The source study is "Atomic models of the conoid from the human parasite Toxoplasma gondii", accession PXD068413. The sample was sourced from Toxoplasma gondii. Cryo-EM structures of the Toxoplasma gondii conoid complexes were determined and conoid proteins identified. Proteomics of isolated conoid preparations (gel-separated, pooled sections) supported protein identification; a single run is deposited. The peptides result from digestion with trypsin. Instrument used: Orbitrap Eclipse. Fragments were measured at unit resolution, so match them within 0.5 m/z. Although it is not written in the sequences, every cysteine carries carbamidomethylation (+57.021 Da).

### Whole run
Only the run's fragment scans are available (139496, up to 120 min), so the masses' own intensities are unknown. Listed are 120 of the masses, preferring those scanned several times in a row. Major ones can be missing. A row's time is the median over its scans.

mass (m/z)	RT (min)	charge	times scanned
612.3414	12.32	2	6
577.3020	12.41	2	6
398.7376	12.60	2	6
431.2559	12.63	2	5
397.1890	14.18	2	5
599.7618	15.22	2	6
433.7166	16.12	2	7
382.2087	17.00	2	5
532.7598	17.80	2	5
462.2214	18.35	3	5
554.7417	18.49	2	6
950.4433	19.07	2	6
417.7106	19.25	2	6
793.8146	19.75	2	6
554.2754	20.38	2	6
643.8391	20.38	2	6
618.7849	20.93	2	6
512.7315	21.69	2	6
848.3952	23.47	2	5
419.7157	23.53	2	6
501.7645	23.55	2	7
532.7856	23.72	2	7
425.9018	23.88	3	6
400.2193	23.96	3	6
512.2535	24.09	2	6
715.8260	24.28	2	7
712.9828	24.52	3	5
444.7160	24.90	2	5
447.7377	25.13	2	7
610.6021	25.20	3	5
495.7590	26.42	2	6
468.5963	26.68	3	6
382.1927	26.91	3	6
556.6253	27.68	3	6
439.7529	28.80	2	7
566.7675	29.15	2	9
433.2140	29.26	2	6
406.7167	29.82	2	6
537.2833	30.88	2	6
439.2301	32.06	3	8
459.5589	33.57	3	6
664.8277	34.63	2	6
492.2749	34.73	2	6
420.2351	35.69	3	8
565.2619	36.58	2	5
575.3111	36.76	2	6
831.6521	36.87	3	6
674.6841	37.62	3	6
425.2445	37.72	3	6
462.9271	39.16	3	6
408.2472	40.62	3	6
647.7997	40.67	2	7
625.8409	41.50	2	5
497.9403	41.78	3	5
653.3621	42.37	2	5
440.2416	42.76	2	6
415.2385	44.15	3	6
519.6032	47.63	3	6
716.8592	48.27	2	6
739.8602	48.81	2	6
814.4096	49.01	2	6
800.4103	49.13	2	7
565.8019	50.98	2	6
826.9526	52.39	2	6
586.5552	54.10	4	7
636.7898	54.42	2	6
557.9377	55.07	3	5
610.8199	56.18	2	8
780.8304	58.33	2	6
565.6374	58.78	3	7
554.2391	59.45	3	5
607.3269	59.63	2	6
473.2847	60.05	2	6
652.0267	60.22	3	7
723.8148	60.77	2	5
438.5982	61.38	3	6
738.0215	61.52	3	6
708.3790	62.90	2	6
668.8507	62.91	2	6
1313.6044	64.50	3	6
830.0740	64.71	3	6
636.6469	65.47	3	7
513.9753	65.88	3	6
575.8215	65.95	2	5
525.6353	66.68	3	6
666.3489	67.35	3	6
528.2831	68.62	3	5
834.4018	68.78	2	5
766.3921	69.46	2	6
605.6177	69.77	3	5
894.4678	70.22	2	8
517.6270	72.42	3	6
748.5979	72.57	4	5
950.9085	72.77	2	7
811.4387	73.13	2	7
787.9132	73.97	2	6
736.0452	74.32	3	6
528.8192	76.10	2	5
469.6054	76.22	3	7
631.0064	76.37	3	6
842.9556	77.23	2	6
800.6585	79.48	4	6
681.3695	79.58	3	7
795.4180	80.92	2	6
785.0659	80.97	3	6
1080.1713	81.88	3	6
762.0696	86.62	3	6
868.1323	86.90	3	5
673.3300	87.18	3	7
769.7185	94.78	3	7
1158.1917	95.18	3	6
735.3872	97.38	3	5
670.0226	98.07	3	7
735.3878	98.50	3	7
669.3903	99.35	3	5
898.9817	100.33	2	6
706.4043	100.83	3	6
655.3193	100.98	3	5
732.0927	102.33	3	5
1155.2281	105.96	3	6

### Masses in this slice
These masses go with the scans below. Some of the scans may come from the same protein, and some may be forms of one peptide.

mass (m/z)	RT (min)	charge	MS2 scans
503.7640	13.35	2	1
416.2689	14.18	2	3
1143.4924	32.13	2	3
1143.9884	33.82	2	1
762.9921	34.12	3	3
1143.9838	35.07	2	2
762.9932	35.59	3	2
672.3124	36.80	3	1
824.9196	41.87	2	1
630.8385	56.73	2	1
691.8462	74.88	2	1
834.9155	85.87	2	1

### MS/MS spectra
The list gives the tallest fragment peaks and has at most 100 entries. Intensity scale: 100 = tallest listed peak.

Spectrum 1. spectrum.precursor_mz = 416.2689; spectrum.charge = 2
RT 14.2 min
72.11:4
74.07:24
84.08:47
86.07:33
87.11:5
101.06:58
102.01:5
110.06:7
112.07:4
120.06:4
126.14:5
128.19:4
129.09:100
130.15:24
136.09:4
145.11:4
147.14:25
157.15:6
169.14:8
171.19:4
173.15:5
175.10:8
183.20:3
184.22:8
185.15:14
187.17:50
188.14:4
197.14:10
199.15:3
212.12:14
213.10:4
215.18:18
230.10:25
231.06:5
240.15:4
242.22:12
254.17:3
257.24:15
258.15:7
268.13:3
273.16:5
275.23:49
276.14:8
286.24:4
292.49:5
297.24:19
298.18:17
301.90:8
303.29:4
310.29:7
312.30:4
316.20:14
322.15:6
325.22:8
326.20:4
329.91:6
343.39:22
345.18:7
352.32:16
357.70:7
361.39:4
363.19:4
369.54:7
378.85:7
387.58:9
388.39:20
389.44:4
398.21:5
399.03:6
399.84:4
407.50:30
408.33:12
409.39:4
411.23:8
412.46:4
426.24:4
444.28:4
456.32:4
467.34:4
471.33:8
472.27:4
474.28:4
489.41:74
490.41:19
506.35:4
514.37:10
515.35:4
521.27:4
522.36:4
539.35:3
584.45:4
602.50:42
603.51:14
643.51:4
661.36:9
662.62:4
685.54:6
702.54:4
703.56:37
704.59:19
Peptide call: GATLTIKK
Match probability: 99%
Protein: Major surface antigen p30 (P13664)
Peak identities: {"147.14": "y1 +K", "275.23": "y2 +K", "388.39": "y3 +I", "489.41": "y4 +T", "602.50": "y5 +L", "703.56": "y6 +T", "352.32": "y6²⁺", "129.09": "b2 +GA", "230.10": "b3 +T", "444.28": "b5 +LT", "257.24": "y2-H2O", "584.45": "y5-H2O", "212.12": "b3-H2O", "325.22": "b4-H2O", "539.35": "b6-H2O", "101.06": "a2", "407.50": "p-H2O²⁺", "86.07": "immonium L/I", "389.44": "y3 M+1", "490.41": "y4 M+1", "603.51": "y5 M+1", "704.59": "y6 M+1"}

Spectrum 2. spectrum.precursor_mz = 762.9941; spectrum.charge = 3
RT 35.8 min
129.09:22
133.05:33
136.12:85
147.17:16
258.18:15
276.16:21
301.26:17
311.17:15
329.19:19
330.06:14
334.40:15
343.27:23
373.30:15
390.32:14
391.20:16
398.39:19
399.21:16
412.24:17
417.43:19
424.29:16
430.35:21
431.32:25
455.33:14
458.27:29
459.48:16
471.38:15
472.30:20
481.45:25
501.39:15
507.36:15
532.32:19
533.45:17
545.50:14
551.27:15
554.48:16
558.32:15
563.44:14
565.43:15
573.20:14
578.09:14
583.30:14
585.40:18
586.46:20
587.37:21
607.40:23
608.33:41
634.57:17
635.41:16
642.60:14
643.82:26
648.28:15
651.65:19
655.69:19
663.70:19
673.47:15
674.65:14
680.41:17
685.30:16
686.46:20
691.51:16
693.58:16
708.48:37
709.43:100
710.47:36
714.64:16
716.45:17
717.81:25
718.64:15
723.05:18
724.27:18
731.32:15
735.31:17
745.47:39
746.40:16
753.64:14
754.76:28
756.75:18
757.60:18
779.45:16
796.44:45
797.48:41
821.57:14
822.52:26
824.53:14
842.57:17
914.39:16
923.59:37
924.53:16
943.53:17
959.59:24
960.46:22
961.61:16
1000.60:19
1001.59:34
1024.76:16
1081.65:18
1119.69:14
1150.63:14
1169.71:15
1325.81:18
Peptide call: VPQDNNQYCSGTTLTGCN[Deamidated]EK
Match probability: 99%
Protein: Major surface antigen p30 (P13664)
Peak identities: {"147.17": "y1 +K", "391.20": "y3 +N[Deamidated]E", "551.27": "y4 +C", "608.33": "y5 +G", "709.43": "y6 +T", "822.52": "y7 +L", "923.59": "y8 +T", "1081.65": "y10 +GT", "554.48": "b5", "796.44": "b7 +NQ", "959.59": "b8 +Y", "373.30": "y3-H2O", "779.45": "b7-NH3", "276.16": "y2 or y4²⁺", "136.12": "immonium Y", "710.47": "y6 M+1"}

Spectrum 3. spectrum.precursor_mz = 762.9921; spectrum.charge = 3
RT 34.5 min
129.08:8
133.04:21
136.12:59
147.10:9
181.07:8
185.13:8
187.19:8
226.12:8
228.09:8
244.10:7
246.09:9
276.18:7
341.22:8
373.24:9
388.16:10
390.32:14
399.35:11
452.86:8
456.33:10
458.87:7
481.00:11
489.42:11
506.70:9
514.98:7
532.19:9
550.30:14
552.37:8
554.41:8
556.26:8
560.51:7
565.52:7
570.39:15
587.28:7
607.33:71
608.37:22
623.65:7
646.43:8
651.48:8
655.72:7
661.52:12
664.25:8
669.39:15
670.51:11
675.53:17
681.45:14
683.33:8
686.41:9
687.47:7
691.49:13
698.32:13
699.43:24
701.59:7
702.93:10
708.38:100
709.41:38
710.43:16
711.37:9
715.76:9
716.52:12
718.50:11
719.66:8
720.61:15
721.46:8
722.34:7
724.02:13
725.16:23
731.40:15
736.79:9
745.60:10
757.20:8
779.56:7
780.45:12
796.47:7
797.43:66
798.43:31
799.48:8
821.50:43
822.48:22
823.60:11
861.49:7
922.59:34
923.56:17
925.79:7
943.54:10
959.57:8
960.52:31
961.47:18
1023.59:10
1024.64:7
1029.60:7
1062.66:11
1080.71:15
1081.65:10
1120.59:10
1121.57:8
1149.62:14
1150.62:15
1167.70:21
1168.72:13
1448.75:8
Peptide call: VPQDNN[Deamidated]QYCSGTTLTGCNEK
Match probability: 55%
Other possibilities: VPQDN[Deamidated]NQYCSGTTLTGCNEK (25%); VPQDNNQ[Deamidated]YCSGTTLTGCNEK (5%); VPQ[Deamidated]DNNQYCSGTTLTGCNEK (5%)
These differ only in where the modification sits.
Protein: Major surface antigen p30 (P13664)
Peak identities (top candidate): {"147.10": "y1 +K", "276.18": "y2 +E", "390.32": "y3 +N", "550.30": "y4 +C", "607.33": "y5 +G", "708.38": "y6 +T", "821.50": "y7 +L", "922.59": "y8 +T", "1023.59": "y9 +T", "1080.71": "y10 +G", "1167.70": "y11 +S", "664.25": "y12²⁺ +C", "554.41": "b5", "669.39": "b6 +N[Deamidated]", "797.43": "b7 +Q", "960.52": "b8 +Y", "1120.59": "b9 +C", "683.33": "b12²⁺ +SGT", "373.24": "y3-NH3", "1149.62": "y11-H2O", "1150.62": "y11-NH3", "780.45": "b7-NH3", "1448.75": "b13-H2O", "757.20": "p-H2O³⁺", "136.12": "immonium Y", "608.37": "y5 M+1", "709.41": "y6 M+1", "798.43": "b7 M+1", "822.48": "y7 M+1", "923.56": "y8 M+1", "961.47": "b8 M+1", "1024.64": "y9 M+1", "1081.65": "y10 M+1", "1121.57": "b9 M+1", "1168.72": "y11 M+1"}

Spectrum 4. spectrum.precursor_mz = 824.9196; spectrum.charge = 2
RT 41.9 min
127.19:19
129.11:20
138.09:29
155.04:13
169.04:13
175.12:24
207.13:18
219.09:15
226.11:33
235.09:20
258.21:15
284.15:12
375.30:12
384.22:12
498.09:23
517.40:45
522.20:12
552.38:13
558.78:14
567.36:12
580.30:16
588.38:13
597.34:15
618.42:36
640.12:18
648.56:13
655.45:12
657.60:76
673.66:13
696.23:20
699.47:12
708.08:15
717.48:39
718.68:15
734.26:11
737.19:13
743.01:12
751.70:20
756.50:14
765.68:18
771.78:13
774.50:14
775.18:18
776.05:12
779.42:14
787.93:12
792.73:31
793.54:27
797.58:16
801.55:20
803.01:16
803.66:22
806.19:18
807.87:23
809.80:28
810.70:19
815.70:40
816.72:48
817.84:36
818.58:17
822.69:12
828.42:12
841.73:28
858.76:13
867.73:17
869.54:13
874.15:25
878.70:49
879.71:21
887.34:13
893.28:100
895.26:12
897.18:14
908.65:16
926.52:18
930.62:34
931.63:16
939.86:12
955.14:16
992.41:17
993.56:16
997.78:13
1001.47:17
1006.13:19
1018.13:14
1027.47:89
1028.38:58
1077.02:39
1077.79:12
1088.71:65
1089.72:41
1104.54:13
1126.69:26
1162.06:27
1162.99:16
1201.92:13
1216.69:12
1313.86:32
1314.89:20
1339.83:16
Peptide call: SFTPQSANVVTPSGTR
Match probability: 99%
Protein: Uncharacterized protein (TGME49_225560, S8G5U2)
Peak identities: {"175.12": "y1 +R", "517.40": "y5", "618.42": "y6 +T", "717.48": "y7 +V", "930.62": "y9 +NV", "1088.71": "y11 +SA", "1216.69": "y12 +Q", "1313.86": "y13 +P", "657.60": "y13²⁺", "708.08": "y14²⁺ +T", "235.09": "b2 +SF", "207.13": "a2", "648.56": "b6 or y13-H2O²⁺", "815.70": "p-H2O²⁺", "931.63": "y9 M+1", "1089.72": "y11 M+1", "1314.89": "y13 M+1"}

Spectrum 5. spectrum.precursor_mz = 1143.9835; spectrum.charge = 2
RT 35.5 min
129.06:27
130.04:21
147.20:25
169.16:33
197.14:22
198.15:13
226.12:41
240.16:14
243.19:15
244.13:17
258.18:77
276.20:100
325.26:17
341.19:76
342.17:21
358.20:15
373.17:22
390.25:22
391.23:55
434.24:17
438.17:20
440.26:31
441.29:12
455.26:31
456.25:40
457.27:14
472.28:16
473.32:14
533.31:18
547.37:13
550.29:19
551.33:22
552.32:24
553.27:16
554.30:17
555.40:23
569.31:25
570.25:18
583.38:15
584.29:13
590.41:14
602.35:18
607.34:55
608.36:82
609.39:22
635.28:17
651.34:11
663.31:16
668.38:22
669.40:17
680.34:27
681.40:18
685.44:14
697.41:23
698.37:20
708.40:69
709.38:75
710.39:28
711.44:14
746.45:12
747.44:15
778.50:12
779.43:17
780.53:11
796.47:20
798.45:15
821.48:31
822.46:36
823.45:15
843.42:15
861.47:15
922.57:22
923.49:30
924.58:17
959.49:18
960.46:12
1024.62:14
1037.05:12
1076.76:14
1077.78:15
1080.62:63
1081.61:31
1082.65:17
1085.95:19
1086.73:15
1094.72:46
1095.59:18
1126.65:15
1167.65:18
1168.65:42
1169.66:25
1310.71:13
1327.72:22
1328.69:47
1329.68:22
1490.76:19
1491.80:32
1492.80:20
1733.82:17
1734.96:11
The same neutral mass as scan 2, at another charge and at about the same time. Recurring here: scan 2's y1, y3, y4, y5, y6, y7, y8 and y10.
Peptide call: VPQDNNQYCSGTTLTGCN[Deamidated]EK
Match probability: 95%
Protein: Major surface antigen p30 (P13664)
Peak identities: {"147.20": "y1 +K", "276.20": "y2 +E", "391.23": "y3 +N[Deamidated]", "551.33": "y4 +C", "608.36": "y5 +G", "709.38": "y6 +T", "822.46": "y7 +L", "923.49": "y8 +T", "1024.62": "y9 +T", "1081.61": "y10 +G", "1168.65": "y11 +S", "1328.69": "y12 +C", "1491.80": "y13 +Y", "746.45": "y13²⁺", "1733.82": "y15 +NQ", "1094.72": "y19²⁺", "197.14": "b2 +VP", "325.26": "b3 +Q", "440.26": "b4 +D", "554.30": "b5 +N", "668.38": "b6 +N", "796.47": "b7 +Q", "959.49": "b8 +Y", "533.31": "y4-H2O", "651.34": "b6-NH3", "778.50": "b7-H2O", "779.43": "b7-NH3", "169.16": "a2", "441.29": "b4 M+1", "609.39": "y5 M+1", "710.39": "y6 M+1", "823.45": "y7 M+1", "960.46": "b8 M+1", "1082.65": "y10 M+1", "1169.66": "y11 M+1", "1329.68": "y12 M+1", "1492.80": "y13 M+1", "1734.96": "y15 M+1"}

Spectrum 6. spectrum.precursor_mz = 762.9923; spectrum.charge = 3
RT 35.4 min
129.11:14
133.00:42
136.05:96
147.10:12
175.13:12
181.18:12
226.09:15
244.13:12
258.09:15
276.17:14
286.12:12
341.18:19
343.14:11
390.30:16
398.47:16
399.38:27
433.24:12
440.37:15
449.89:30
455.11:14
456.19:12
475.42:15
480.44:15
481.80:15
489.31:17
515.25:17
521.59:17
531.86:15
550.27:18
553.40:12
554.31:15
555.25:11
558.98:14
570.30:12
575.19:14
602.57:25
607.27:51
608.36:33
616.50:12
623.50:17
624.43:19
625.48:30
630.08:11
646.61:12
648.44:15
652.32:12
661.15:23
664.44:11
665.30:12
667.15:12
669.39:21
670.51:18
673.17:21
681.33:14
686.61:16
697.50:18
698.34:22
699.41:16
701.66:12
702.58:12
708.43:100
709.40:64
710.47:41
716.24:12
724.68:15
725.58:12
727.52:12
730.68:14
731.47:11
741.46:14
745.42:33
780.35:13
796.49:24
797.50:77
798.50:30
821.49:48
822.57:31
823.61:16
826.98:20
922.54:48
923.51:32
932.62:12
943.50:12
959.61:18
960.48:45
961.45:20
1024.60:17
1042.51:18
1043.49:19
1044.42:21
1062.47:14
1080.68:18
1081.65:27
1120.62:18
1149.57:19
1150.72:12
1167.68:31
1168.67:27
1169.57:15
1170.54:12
Peptide call: VPQDN[Deamidated]NQYCSGTTLTGCNEK
Match probability: 70%
Other possibilities: VPQDNN[Deamidated]QYCSGTTLTGCNEK (20%); VPQ[Deamidated]DNNQYCSGTTLTGCNEK (5%)
These differ only in where the modification sits.
Protein: Major surface antigen p30 (P13664)
Peak identities (top candidate): {"276.17": "y2 +EK", "390.30": "y3 +N", "550.27": "y4 +C", "607.27": "y5 +G", "708.43": "y6 +T", "821.49": "y7 +L", "922.54": "y8 +T", "1080.68": "y10 +GT", "1167.68": "y11 +S", "664.44": "y12²⁺ +C", "440.37": "b4", "669.39": "b6 +N[Deamidated]N", "797.50": "b7 +Q", "960.48": "b8 +Y", "1120.62": "b9 +C", "652.32": "b6-NH3", "943.50": "b8-NH3", "136.05": "immonium Y", "798.50": "b7 M+1", "822.57": "y7 M+1", "923.51": "y8 M+1", "961.45": "b8 M+1", "1168.67": "y11 M+1"}

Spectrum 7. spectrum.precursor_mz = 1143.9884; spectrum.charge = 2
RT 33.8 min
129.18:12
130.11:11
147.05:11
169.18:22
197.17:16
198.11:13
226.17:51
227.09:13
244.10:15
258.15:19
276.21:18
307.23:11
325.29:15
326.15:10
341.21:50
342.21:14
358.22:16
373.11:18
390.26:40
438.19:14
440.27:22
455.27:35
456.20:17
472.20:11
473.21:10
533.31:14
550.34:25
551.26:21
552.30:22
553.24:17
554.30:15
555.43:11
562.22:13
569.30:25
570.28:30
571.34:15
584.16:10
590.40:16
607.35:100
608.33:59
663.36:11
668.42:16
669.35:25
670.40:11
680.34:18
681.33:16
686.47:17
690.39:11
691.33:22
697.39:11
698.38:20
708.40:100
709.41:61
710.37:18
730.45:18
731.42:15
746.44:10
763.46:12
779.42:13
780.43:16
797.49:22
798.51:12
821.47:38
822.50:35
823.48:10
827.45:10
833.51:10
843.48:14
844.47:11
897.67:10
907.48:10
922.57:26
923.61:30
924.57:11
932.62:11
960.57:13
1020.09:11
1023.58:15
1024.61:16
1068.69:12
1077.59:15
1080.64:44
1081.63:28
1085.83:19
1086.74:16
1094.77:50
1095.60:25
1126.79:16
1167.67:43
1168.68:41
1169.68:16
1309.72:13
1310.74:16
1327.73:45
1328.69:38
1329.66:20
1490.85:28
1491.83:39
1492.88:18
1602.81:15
The same precursor as scan 5, but 2 min earlier. A modification may sit on another residue here, which would move the fragments between the two sites. Recurring here: that scan's b2, b3, b4, y2 and y19²⁺.
Peptide call: VPQDNN[Deamidated]QYCSGTTLTGCNEK
Match probability: 60%
Other possibilities: VPQDN[Deamidated]NQYCSGTTLTGCNEK (25%); VPQDNNQ[Deamidated]YCSGTTLTGCNEK (15%)
These differ only in where the modification sits.
Protein: Major surface antigen p30 (P13664)
Peak identities (top candidate): {"276.21": "y2 +EK", "390.26": "y3 +N", "550.34": "y4 +C", "607.35": "y5 +G", "708.40": "y6 +T", "821.47": "y7 +L", "922.57": "y8 +T", "1023.58": "y9 +T", "1080.64": "y10 +G", "1167.67": "y11 +S", "1327.73": "y12 +C", "1490.85": "y13 +Y", "1094.77": "y19²⁺", "197.17": "b2 +VP", "325.29": "b3 +Q", "440.27": "b4 +D", "669.35": "b6 +NN[Deamidated]", "797.49": "b7 +Q", "960.57": "b8 +Y", "129.18": "y1-H2O", "533.31": "y4-NH3", "690.39": "y6-H2O", "691.33": "y6-NH3", "307.23": "b3-H2O", "779.42": "b7-H2O", "780.43": "b7-NH3", "169.18": "a2", "670.40": "b6 M+1", "798.51": "b7 M+1", "1081.63": "y10 M+1", "1328.69": "y12 M+1"}

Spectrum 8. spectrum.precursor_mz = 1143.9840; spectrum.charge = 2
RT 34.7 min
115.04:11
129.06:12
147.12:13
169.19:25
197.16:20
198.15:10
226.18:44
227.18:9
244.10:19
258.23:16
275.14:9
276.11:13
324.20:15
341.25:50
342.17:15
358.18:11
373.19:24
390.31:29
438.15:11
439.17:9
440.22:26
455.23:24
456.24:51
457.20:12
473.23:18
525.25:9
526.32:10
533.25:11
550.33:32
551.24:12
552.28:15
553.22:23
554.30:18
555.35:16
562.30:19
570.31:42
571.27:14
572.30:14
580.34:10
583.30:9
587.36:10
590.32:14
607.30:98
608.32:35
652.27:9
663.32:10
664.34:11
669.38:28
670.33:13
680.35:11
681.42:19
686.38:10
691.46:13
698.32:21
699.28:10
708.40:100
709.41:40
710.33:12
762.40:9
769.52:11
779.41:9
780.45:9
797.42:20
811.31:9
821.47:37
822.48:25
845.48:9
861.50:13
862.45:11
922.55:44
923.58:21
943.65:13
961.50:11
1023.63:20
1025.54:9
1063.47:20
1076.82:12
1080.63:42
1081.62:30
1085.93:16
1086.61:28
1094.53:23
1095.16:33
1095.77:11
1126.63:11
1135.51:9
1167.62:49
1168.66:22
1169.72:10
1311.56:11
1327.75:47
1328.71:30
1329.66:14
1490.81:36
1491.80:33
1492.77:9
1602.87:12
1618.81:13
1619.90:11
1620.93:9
The same precursor as scan 5. A modification may sit on another residue here, which would move the fragments between the two sites. Shared peaks include that scan's b2, b4, y1, y2 and y19²⁺.
Peptide call: VPQDNN[Deamidated]QYCSGTTLTGCNEK
Match probability: 50%
Other possibilities: VPQDN[Deamidated]NQYCSGTTLTGCNEK (45%)
These differ only in where the modification sits.
Protein: Major surface antigen p30 (P13664)
Peak identities (top candidate): {"147.12": "y1 +K", "276.11": "y2 +E", "390.31": "y3 +N", "550.33": "y4 +C", "607.30": "y5 +G", "708.40": "y6 +T", "821.47": "y7 +L", "922.55": "y8 +T", "1023.63": "y9 +T", "1080.63": "y10 +G", "1167.62": "y11 +S", "1327.75": "y12 +C", "664.34": "y12²⁺", "1490.81": "y13 +Y", "1618.81": "y14 +Q", "1094.53": "y19²⁺", "197.16": "b2 +VP", "440.22": "b4 +QD", "669.38": "b6 +NN[Deamidated]", "797.42": "b7 +Q", "258.23": "y2-H2O", "533.25": "y4-NH3", "590.32": "y5-NH3", "652.27": "b6-NH3", "779.41": "b7-H2O", "169.19": "a2", "526.32": "a5", "769.52": "a7", "551.24": "y4 M+1", "608.32": "y5 M+1", "670.33": "b6 M+1", "709.41": "y6 M+1", "822.48": "y7 M+1", "923.58": "y8 M+1", "1081.62": "y10 M+1", "1168.66": "y11 M+1", "1328.71": "y12 M+1", "1491.80": "y13 M+1", "1619.90": "y14 M+1"}

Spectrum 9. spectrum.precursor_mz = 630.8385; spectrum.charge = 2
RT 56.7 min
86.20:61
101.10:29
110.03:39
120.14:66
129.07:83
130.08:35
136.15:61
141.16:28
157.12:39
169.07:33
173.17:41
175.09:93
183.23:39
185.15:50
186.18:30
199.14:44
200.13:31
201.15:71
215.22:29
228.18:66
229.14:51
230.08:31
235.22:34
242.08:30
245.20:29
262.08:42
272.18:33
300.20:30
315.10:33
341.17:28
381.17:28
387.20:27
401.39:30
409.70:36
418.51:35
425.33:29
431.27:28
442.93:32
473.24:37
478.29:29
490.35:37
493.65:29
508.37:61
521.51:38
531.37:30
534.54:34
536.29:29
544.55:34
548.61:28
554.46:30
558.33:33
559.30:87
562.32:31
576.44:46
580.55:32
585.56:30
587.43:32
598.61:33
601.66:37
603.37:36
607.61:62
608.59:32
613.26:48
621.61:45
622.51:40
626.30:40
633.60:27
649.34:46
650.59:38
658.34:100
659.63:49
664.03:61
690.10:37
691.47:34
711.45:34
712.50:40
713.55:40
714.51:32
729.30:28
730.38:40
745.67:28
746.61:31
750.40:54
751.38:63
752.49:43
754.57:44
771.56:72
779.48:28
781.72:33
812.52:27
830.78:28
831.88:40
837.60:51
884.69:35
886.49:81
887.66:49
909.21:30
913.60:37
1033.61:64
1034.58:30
Peptide call: INFDLVQQQR
Match probability: 50%
Other possibilities: INFDIVQQQR (50%)
The sequence fits with Ile and with Leu.
Protein: Uncharacterized protein (TGME49_225560, S8G5U2)
Peak identities (top candidate): {"175.09": "y1 +R", "431.27": "y3 +QQ", "559.30": "y4 +Q", "658.34": "y5 +V", "771.56": "y6 +L", "886.49": "y7 +D", "1033.61": "y8 +F", "228.18": "b2 +IN", "603.37": "b5 +FDL", "157.12": "y1-H2O", "473.24": "b4-NH3", "812.52": "b7-H2O", "120.14": "immonium F", "887.66": "y7 M+1", "1034.58": "y8 M+1"}

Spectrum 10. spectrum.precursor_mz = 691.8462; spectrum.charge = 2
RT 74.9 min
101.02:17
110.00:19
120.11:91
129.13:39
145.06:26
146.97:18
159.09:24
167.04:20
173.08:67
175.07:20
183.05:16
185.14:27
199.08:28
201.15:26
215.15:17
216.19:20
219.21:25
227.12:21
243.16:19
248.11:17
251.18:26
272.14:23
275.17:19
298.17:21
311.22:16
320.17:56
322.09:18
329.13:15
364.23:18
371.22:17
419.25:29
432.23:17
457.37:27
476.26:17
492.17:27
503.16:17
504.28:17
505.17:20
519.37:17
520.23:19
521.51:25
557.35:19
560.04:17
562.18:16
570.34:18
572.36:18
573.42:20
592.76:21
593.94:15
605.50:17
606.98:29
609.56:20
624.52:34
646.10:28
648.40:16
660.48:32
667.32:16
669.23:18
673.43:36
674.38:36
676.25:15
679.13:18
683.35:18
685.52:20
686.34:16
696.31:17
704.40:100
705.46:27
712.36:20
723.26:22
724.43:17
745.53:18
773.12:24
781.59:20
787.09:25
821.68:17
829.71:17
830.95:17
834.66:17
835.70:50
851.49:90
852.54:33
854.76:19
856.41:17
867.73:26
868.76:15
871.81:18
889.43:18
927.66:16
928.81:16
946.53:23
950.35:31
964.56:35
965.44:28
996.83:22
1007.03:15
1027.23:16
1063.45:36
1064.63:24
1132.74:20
Peptide call: TAFVLFPDEDTK
Match probability: 99%
Protein: C2H2-type domain-containing protein (TGME49_293630, A0A125YPX6)
Peak identities: {"146.97": "y1 +K", "248.11": "y2 +T", "492.17": "y4 +ED", "704.40": "y6 +PD", "851.49": "y7 +F", "964.56": "y8 +L", "1063.45": "y9 +V", "173.08": "b2 +TA", "320.17": "b3 +F", "419.25": "b4 +V", "129.13": "y1-H2O", "145.06": "a2", "120.11": "immonium F", "705.46": "y6 M+1", "852.54": "y7 M+1", "1064.63": "y9 M+1"}

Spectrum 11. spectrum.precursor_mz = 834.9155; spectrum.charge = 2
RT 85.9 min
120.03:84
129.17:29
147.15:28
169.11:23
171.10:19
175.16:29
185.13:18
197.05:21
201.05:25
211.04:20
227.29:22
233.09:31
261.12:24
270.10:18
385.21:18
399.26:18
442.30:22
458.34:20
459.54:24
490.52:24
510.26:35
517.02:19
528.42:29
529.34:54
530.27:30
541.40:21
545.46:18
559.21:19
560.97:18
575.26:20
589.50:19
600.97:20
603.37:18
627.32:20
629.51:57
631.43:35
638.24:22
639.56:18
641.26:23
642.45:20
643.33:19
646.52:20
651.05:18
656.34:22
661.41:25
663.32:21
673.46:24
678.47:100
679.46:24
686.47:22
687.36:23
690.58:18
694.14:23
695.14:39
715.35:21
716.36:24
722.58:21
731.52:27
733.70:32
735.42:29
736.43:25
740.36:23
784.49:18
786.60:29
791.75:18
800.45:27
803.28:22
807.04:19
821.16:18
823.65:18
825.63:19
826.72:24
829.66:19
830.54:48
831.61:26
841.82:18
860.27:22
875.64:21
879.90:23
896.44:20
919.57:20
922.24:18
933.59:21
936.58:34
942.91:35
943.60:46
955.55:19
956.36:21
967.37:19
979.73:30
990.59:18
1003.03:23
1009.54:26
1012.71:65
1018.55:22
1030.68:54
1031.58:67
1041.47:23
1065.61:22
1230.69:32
Peptide call: GFFSSLSLDADSPGLR
Match probability: 99%
Protein: C2H2-type domain-containing protein (TGME49_293630, A0A125YPX6)
Peak identities: {"175.16": "y1 +R", "442.30": "y4 +PGL", "529.34": "y5 +S", "715.35": "y7 +AD", "830.54": "y8 +D", "943.60": "y9 +L", "1030.68": "y10 +S", "1230.69": "y12 +SL", "120.03": "immonium F", "831.61": "y8 M+1"}

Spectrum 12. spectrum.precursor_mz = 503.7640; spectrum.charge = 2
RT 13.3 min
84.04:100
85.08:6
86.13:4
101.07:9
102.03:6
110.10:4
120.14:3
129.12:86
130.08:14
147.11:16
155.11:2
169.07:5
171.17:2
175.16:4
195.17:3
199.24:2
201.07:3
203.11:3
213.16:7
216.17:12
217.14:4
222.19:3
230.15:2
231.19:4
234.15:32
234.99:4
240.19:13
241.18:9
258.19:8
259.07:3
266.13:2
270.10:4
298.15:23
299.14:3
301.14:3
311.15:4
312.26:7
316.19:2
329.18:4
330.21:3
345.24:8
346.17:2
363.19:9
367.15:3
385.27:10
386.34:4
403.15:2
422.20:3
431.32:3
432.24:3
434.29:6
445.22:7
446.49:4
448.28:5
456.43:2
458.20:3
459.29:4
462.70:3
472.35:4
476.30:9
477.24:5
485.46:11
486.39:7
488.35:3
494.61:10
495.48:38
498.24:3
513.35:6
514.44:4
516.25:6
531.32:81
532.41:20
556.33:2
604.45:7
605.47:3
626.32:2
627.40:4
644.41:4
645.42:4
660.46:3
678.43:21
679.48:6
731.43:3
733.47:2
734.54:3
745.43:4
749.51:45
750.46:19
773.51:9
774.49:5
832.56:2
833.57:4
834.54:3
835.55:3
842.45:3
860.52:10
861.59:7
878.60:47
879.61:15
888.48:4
Peptide call: KEAFPAESK
Match probability: 99%
Protein: Major surface antigen p30 (P13664)
Peak identities: {"147.11": "y1 +K", "234.15": "y2 +S", "363.19": "y3 +E", "434.29": "y4 +A", "531.32": "y5 +P", "678.43": "y6 +F", "749.51": "y7 +A", "878.60": "y8 +E", "258.19": "b2 +KE", "329.18": "b3 +A", "476.30": "b4 +F", "644.41": "b6 +PA", "773.51": "b7 +E", "860.52": "b8 +S", "129.12": "y1-H2O", "216.17": "y2-H2O", "345.24": "y3-H2O", "513.35": "y5-H2O", "660.46": "y6-H2O", "731.43": "y7-H2O", "240.19": "b2-H2O", "311.15": "b3-H2O", "312.26": "b3-NH3", "459.29": "b4-NH3", "556.33": "b5-NH3", "626.32": "b6-H2O", "627.40": "b6-NH3", "842.45": "b8-H2O", "101.07": "a1", "494.61": "p-H2O²⁺", "120.14": "immonium F", "532.41": "y5 M+1", "679.48": "y6 M+1", "750.46": "y7 M+1", "774.49": "b7 M+1", "861.59": "b8 M+1", "879.61": "y8 M+1"}

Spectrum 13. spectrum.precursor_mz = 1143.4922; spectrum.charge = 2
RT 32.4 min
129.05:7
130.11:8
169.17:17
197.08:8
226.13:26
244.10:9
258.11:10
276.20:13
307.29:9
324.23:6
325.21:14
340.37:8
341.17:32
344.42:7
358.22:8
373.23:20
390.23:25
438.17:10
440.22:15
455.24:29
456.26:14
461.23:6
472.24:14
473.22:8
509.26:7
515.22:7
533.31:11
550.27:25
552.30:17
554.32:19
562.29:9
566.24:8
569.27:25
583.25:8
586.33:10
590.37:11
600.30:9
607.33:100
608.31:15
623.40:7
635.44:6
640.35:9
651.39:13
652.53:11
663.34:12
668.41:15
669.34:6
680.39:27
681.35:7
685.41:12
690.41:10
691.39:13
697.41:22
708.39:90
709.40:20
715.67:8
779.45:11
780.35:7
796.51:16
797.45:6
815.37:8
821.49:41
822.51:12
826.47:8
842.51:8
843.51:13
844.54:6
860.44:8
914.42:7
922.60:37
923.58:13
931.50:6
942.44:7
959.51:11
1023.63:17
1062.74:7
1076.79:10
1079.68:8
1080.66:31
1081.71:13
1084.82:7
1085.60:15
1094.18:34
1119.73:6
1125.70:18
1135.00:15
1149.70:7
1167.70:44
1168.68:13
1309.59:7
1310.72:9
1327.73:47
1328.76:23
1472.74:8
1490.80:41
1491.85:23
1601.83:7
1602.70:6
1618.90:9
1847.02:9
Compared with scan 5, the neutral mass is about 0.98 Da lighter. Shared peaks include scan 5's b3, b4, b5, b6, b7, b8 and y2.
Peptide call: VPQDNNQYCSGTTLTGCNEK
Match probability: 99%
Protein: Major surface antigen p30 (P13664)
Peak identities: {"276.20": "y2 +EK", "390.23": "y3 +N", "550.27": "y4 +C", "607.33": "y5 +G", "708.39": "y6 +T", "821.49": "y7 +L", "922.60": "y8 +T", "1023.63": "y9 +T", "1080.66": "y10 +G", "1167.70": "y11 +S", "1327.73": "y12 +C", "1490.80": "y13 +Y", "1618.90": "y14 +Q", "1847.02": "y16 +NN", "1094.18": "y19²⁺ +PQD", "325.21": "b3 +VPQ", "440.22": "b4 +D", "554.32": "b5 +N", "668.41": "b6 +N", "796.51": "b7 +Q", "959.51": "b8 +Y", "1119.73": "b9 +C", "373.23": "y3-NH3", "533.31": "y4-NH3", "590.37": "y5-NH3", "690.41": "y6-H2O", "691.39": "y6-NH3", "1062.74": "y10-H2O", "1149.70": "y11-H2O", "1309.59": "y12-H2O", "1310.72": "y12-NH3", "1472.74": "y13-H2O", "1601.83": "y14-NH3", "307.29": "b3-H2O", "651.39": "b6-NH3", "779.45": "b7-NH3", "942.44": "b8-NH3", "169.17": "a2", "640.35": "a6", "931.50": "a8", "608.31": "y5 M+1", "669.34": "b6 M+1", "709.40": "y6 M+1", "780.35": "b7-NH3 M+1", "797.45": "b7 M+1", "822.51": "y7 M+1", "923.58": "y8 M+1", "1081.71": "y10 M+1", "1168.68": "y11 M+1", "1328.76": "y12 M+1", "1491.85": "y13 M+1", "1602.70": "y14-NH3 M+1"}

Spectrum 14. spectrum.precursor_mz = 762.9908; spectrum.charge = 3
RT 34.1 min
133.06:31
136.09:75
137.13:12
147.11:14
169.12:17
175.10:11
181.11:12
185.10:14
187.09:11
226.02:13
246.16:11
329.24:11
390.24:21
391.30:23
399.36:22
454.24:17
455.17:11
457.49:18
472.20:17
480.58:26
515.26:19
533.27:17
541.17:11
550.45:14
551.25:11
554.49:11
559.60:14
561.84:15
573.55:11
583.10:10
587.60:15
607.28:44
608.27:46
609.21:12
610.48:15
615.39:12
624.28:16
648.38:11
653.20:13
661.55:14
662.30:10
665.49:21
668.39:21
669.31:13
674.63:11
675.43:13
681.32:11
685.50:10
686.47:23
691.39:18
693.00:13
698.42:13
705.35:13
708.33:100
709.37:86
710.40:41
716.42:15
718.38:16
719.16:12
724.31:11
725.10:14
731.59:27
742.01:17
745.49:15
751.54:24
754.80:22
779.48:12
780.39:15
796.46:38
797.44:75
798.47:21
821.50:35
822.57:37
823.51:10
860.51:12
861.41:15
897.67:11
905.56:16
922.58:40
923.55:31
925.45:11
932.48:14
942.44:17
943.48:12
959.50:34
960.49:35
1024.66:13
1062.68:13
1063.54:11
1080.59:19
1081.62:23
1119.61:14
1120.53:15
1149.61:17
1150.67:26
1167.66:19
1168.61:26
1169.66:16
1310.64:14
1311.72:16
Peptide call: VPQDNN[Deamidated]QYCSGTTLTGCNEK
Match probability: 40%
Other possibilities: VPQDNNQYCSGTTLTGCN[Deamidated]EK (20%); VPQDN[Deamidated]NQYCSGTTLTGCNEK (20%); VPQDNNQ[Deamidated]YCSGTTLTGCNEK (10%)
These differ only in where the modification sits.
Protein: Major surface antigen p30 (P13664)
Peak identities (top candidate): {"147.11": "y1 +K", "390.24": "y3 +NE", "550.45": "y4 +C", "607.28": "y5 +G", "708.33": "y6 +T", "821.50": "y7 +L", "922.58": "y8 +T", "1080.59": "y10 +GT", "1167.66": "y11 +S", "797.44": "b7", "960.49": "b8 +Y", "1120.53": "b9 +C", "533.27": "y4-NH3", "691.39": "y6-NH3", "780.39": "b7-NH3", "942.44": "b8-H2O", "932.48": "a8", "136.09": "immonium Y", "798.47": "b7 M+1"}

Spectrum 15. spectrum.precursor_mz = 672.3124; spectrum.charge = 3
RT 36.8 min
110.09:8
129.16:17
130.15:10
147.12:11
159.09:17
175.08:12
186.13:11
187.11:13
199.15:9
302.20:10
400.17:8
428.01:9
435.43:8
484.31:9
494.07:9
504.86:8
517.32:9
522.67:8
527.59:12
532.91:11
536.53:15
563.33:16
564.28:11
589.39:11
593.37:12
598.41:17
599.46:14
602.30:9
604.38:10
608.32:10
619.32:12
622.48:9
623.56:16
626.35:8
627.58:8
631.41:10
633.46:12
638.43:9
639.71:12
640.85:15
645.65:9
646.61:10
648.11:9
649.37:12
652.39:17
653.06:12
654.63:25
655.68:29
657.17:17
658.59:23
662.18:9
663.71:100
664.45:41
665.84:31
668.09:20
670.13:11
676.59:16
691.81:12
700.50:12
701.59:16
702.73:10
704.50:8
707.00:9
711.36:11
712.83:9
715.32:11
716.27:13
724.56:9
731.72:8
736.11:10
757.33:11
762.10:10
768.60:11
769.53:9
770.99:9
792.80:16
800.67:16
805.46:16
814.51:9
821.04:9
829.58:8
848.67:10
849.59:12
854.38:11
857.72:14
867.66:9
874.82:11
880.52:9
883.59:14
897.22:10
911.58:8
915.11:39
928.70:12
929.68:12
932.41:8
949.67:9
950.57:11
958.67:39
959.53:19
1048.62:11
Peptide call: VSDENATLHDQLESAEEK
Match probability: 99%
Protein: Uncharacterized protein (TGME49_225560, S8G5U2)
Peak identities: {"147.12": "y1 +K", "563.33": "y5", "805.46": "y7 +LE", "1048.62": "y9 +DQ", "593.37": "y10²⁺ +H", "700.50": "y12²⁺ +TL", "736.11": "y13²⁺ +A", "792.80": "y14²⁺ +N", "857.72": "y15²⁺ +E", "915.11": "y16²⁺ +D", "958.67": "y17²⁺ +S", "187.11": "b2 +VS", "302.20": "b3 +D", "484.31": "b9²⁺", "159.09": "a2", "110.09": "immonium H"}

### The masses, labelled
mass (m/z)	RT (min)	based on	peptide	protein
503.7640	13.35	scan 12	KEAFPAESK	Major surface antigen p30 (P13664)
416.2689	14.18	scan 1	GATLTIKK	Major surface antigen p30 (P13664)
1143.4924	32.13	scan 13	VPQDNNQYCSGTTLTGCNEK	Major surface antigen p30 (P13664)
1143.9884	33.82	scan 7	VPQDNN[Deamidated]QYCSGTTLTGCNEK (site uncertain)	Major surface antigen p30 (P13664)
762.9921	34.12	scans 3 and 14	VPQDNN[Deamidated]QYCSGTTLTGCNEK (site uncertain)	Major surface antigen p30 (P13664)
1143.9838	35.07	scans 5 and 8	VPQDNNQYCSGTTLTGCN[Deamidated]EK	Major surface antigen p30 (P13664)
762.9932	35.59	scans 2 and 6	VPQDNNQYCSGTTLTGCN[Deamidated]EK	Major surface antigen p30 (P13664)
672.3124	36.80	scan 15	VSDENATLHDQLESAEEK	Uncharacterized protein (S8G5U2)
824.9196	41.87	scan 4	SFTPQSANVVTPSGTR	Uncharacterized protein (S8G5U2)
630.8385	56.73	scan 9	INFDLVQQQR (I or L uncertain)	Uncharacterized protein (S8G5U2)
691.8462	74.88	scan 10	TAFVLFPDEDTK	C2H2-type domain-containing protein (A0A125YPX6)
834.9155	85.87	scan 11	GFFSSLSLDADSPGLR	C2H2-type domain-containing protein (A0A125YPX6)

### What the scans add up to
- Scans 1, 2, 3, 5, 6, 7, 8, 12, 13 and 14: 3 peptides of Major surface antigen p30 (P13664). These scans cover residues 222-241 and 264-279 of its 336 residues.
- Scans 4, 9 and 15: 3 peptides of Uncharacterized protein (TGME49_225560, S8G5U2). These scans cover residues 208-223, 681-690 and 756-773 of its 1116 residues.
- Scans 10 and 11: 2 peptides of C2H2-type domain-containing protein (TGME49_293630, A0A125YPX6). These scans cover residues 181-196 and 308-319 of its 811 residues.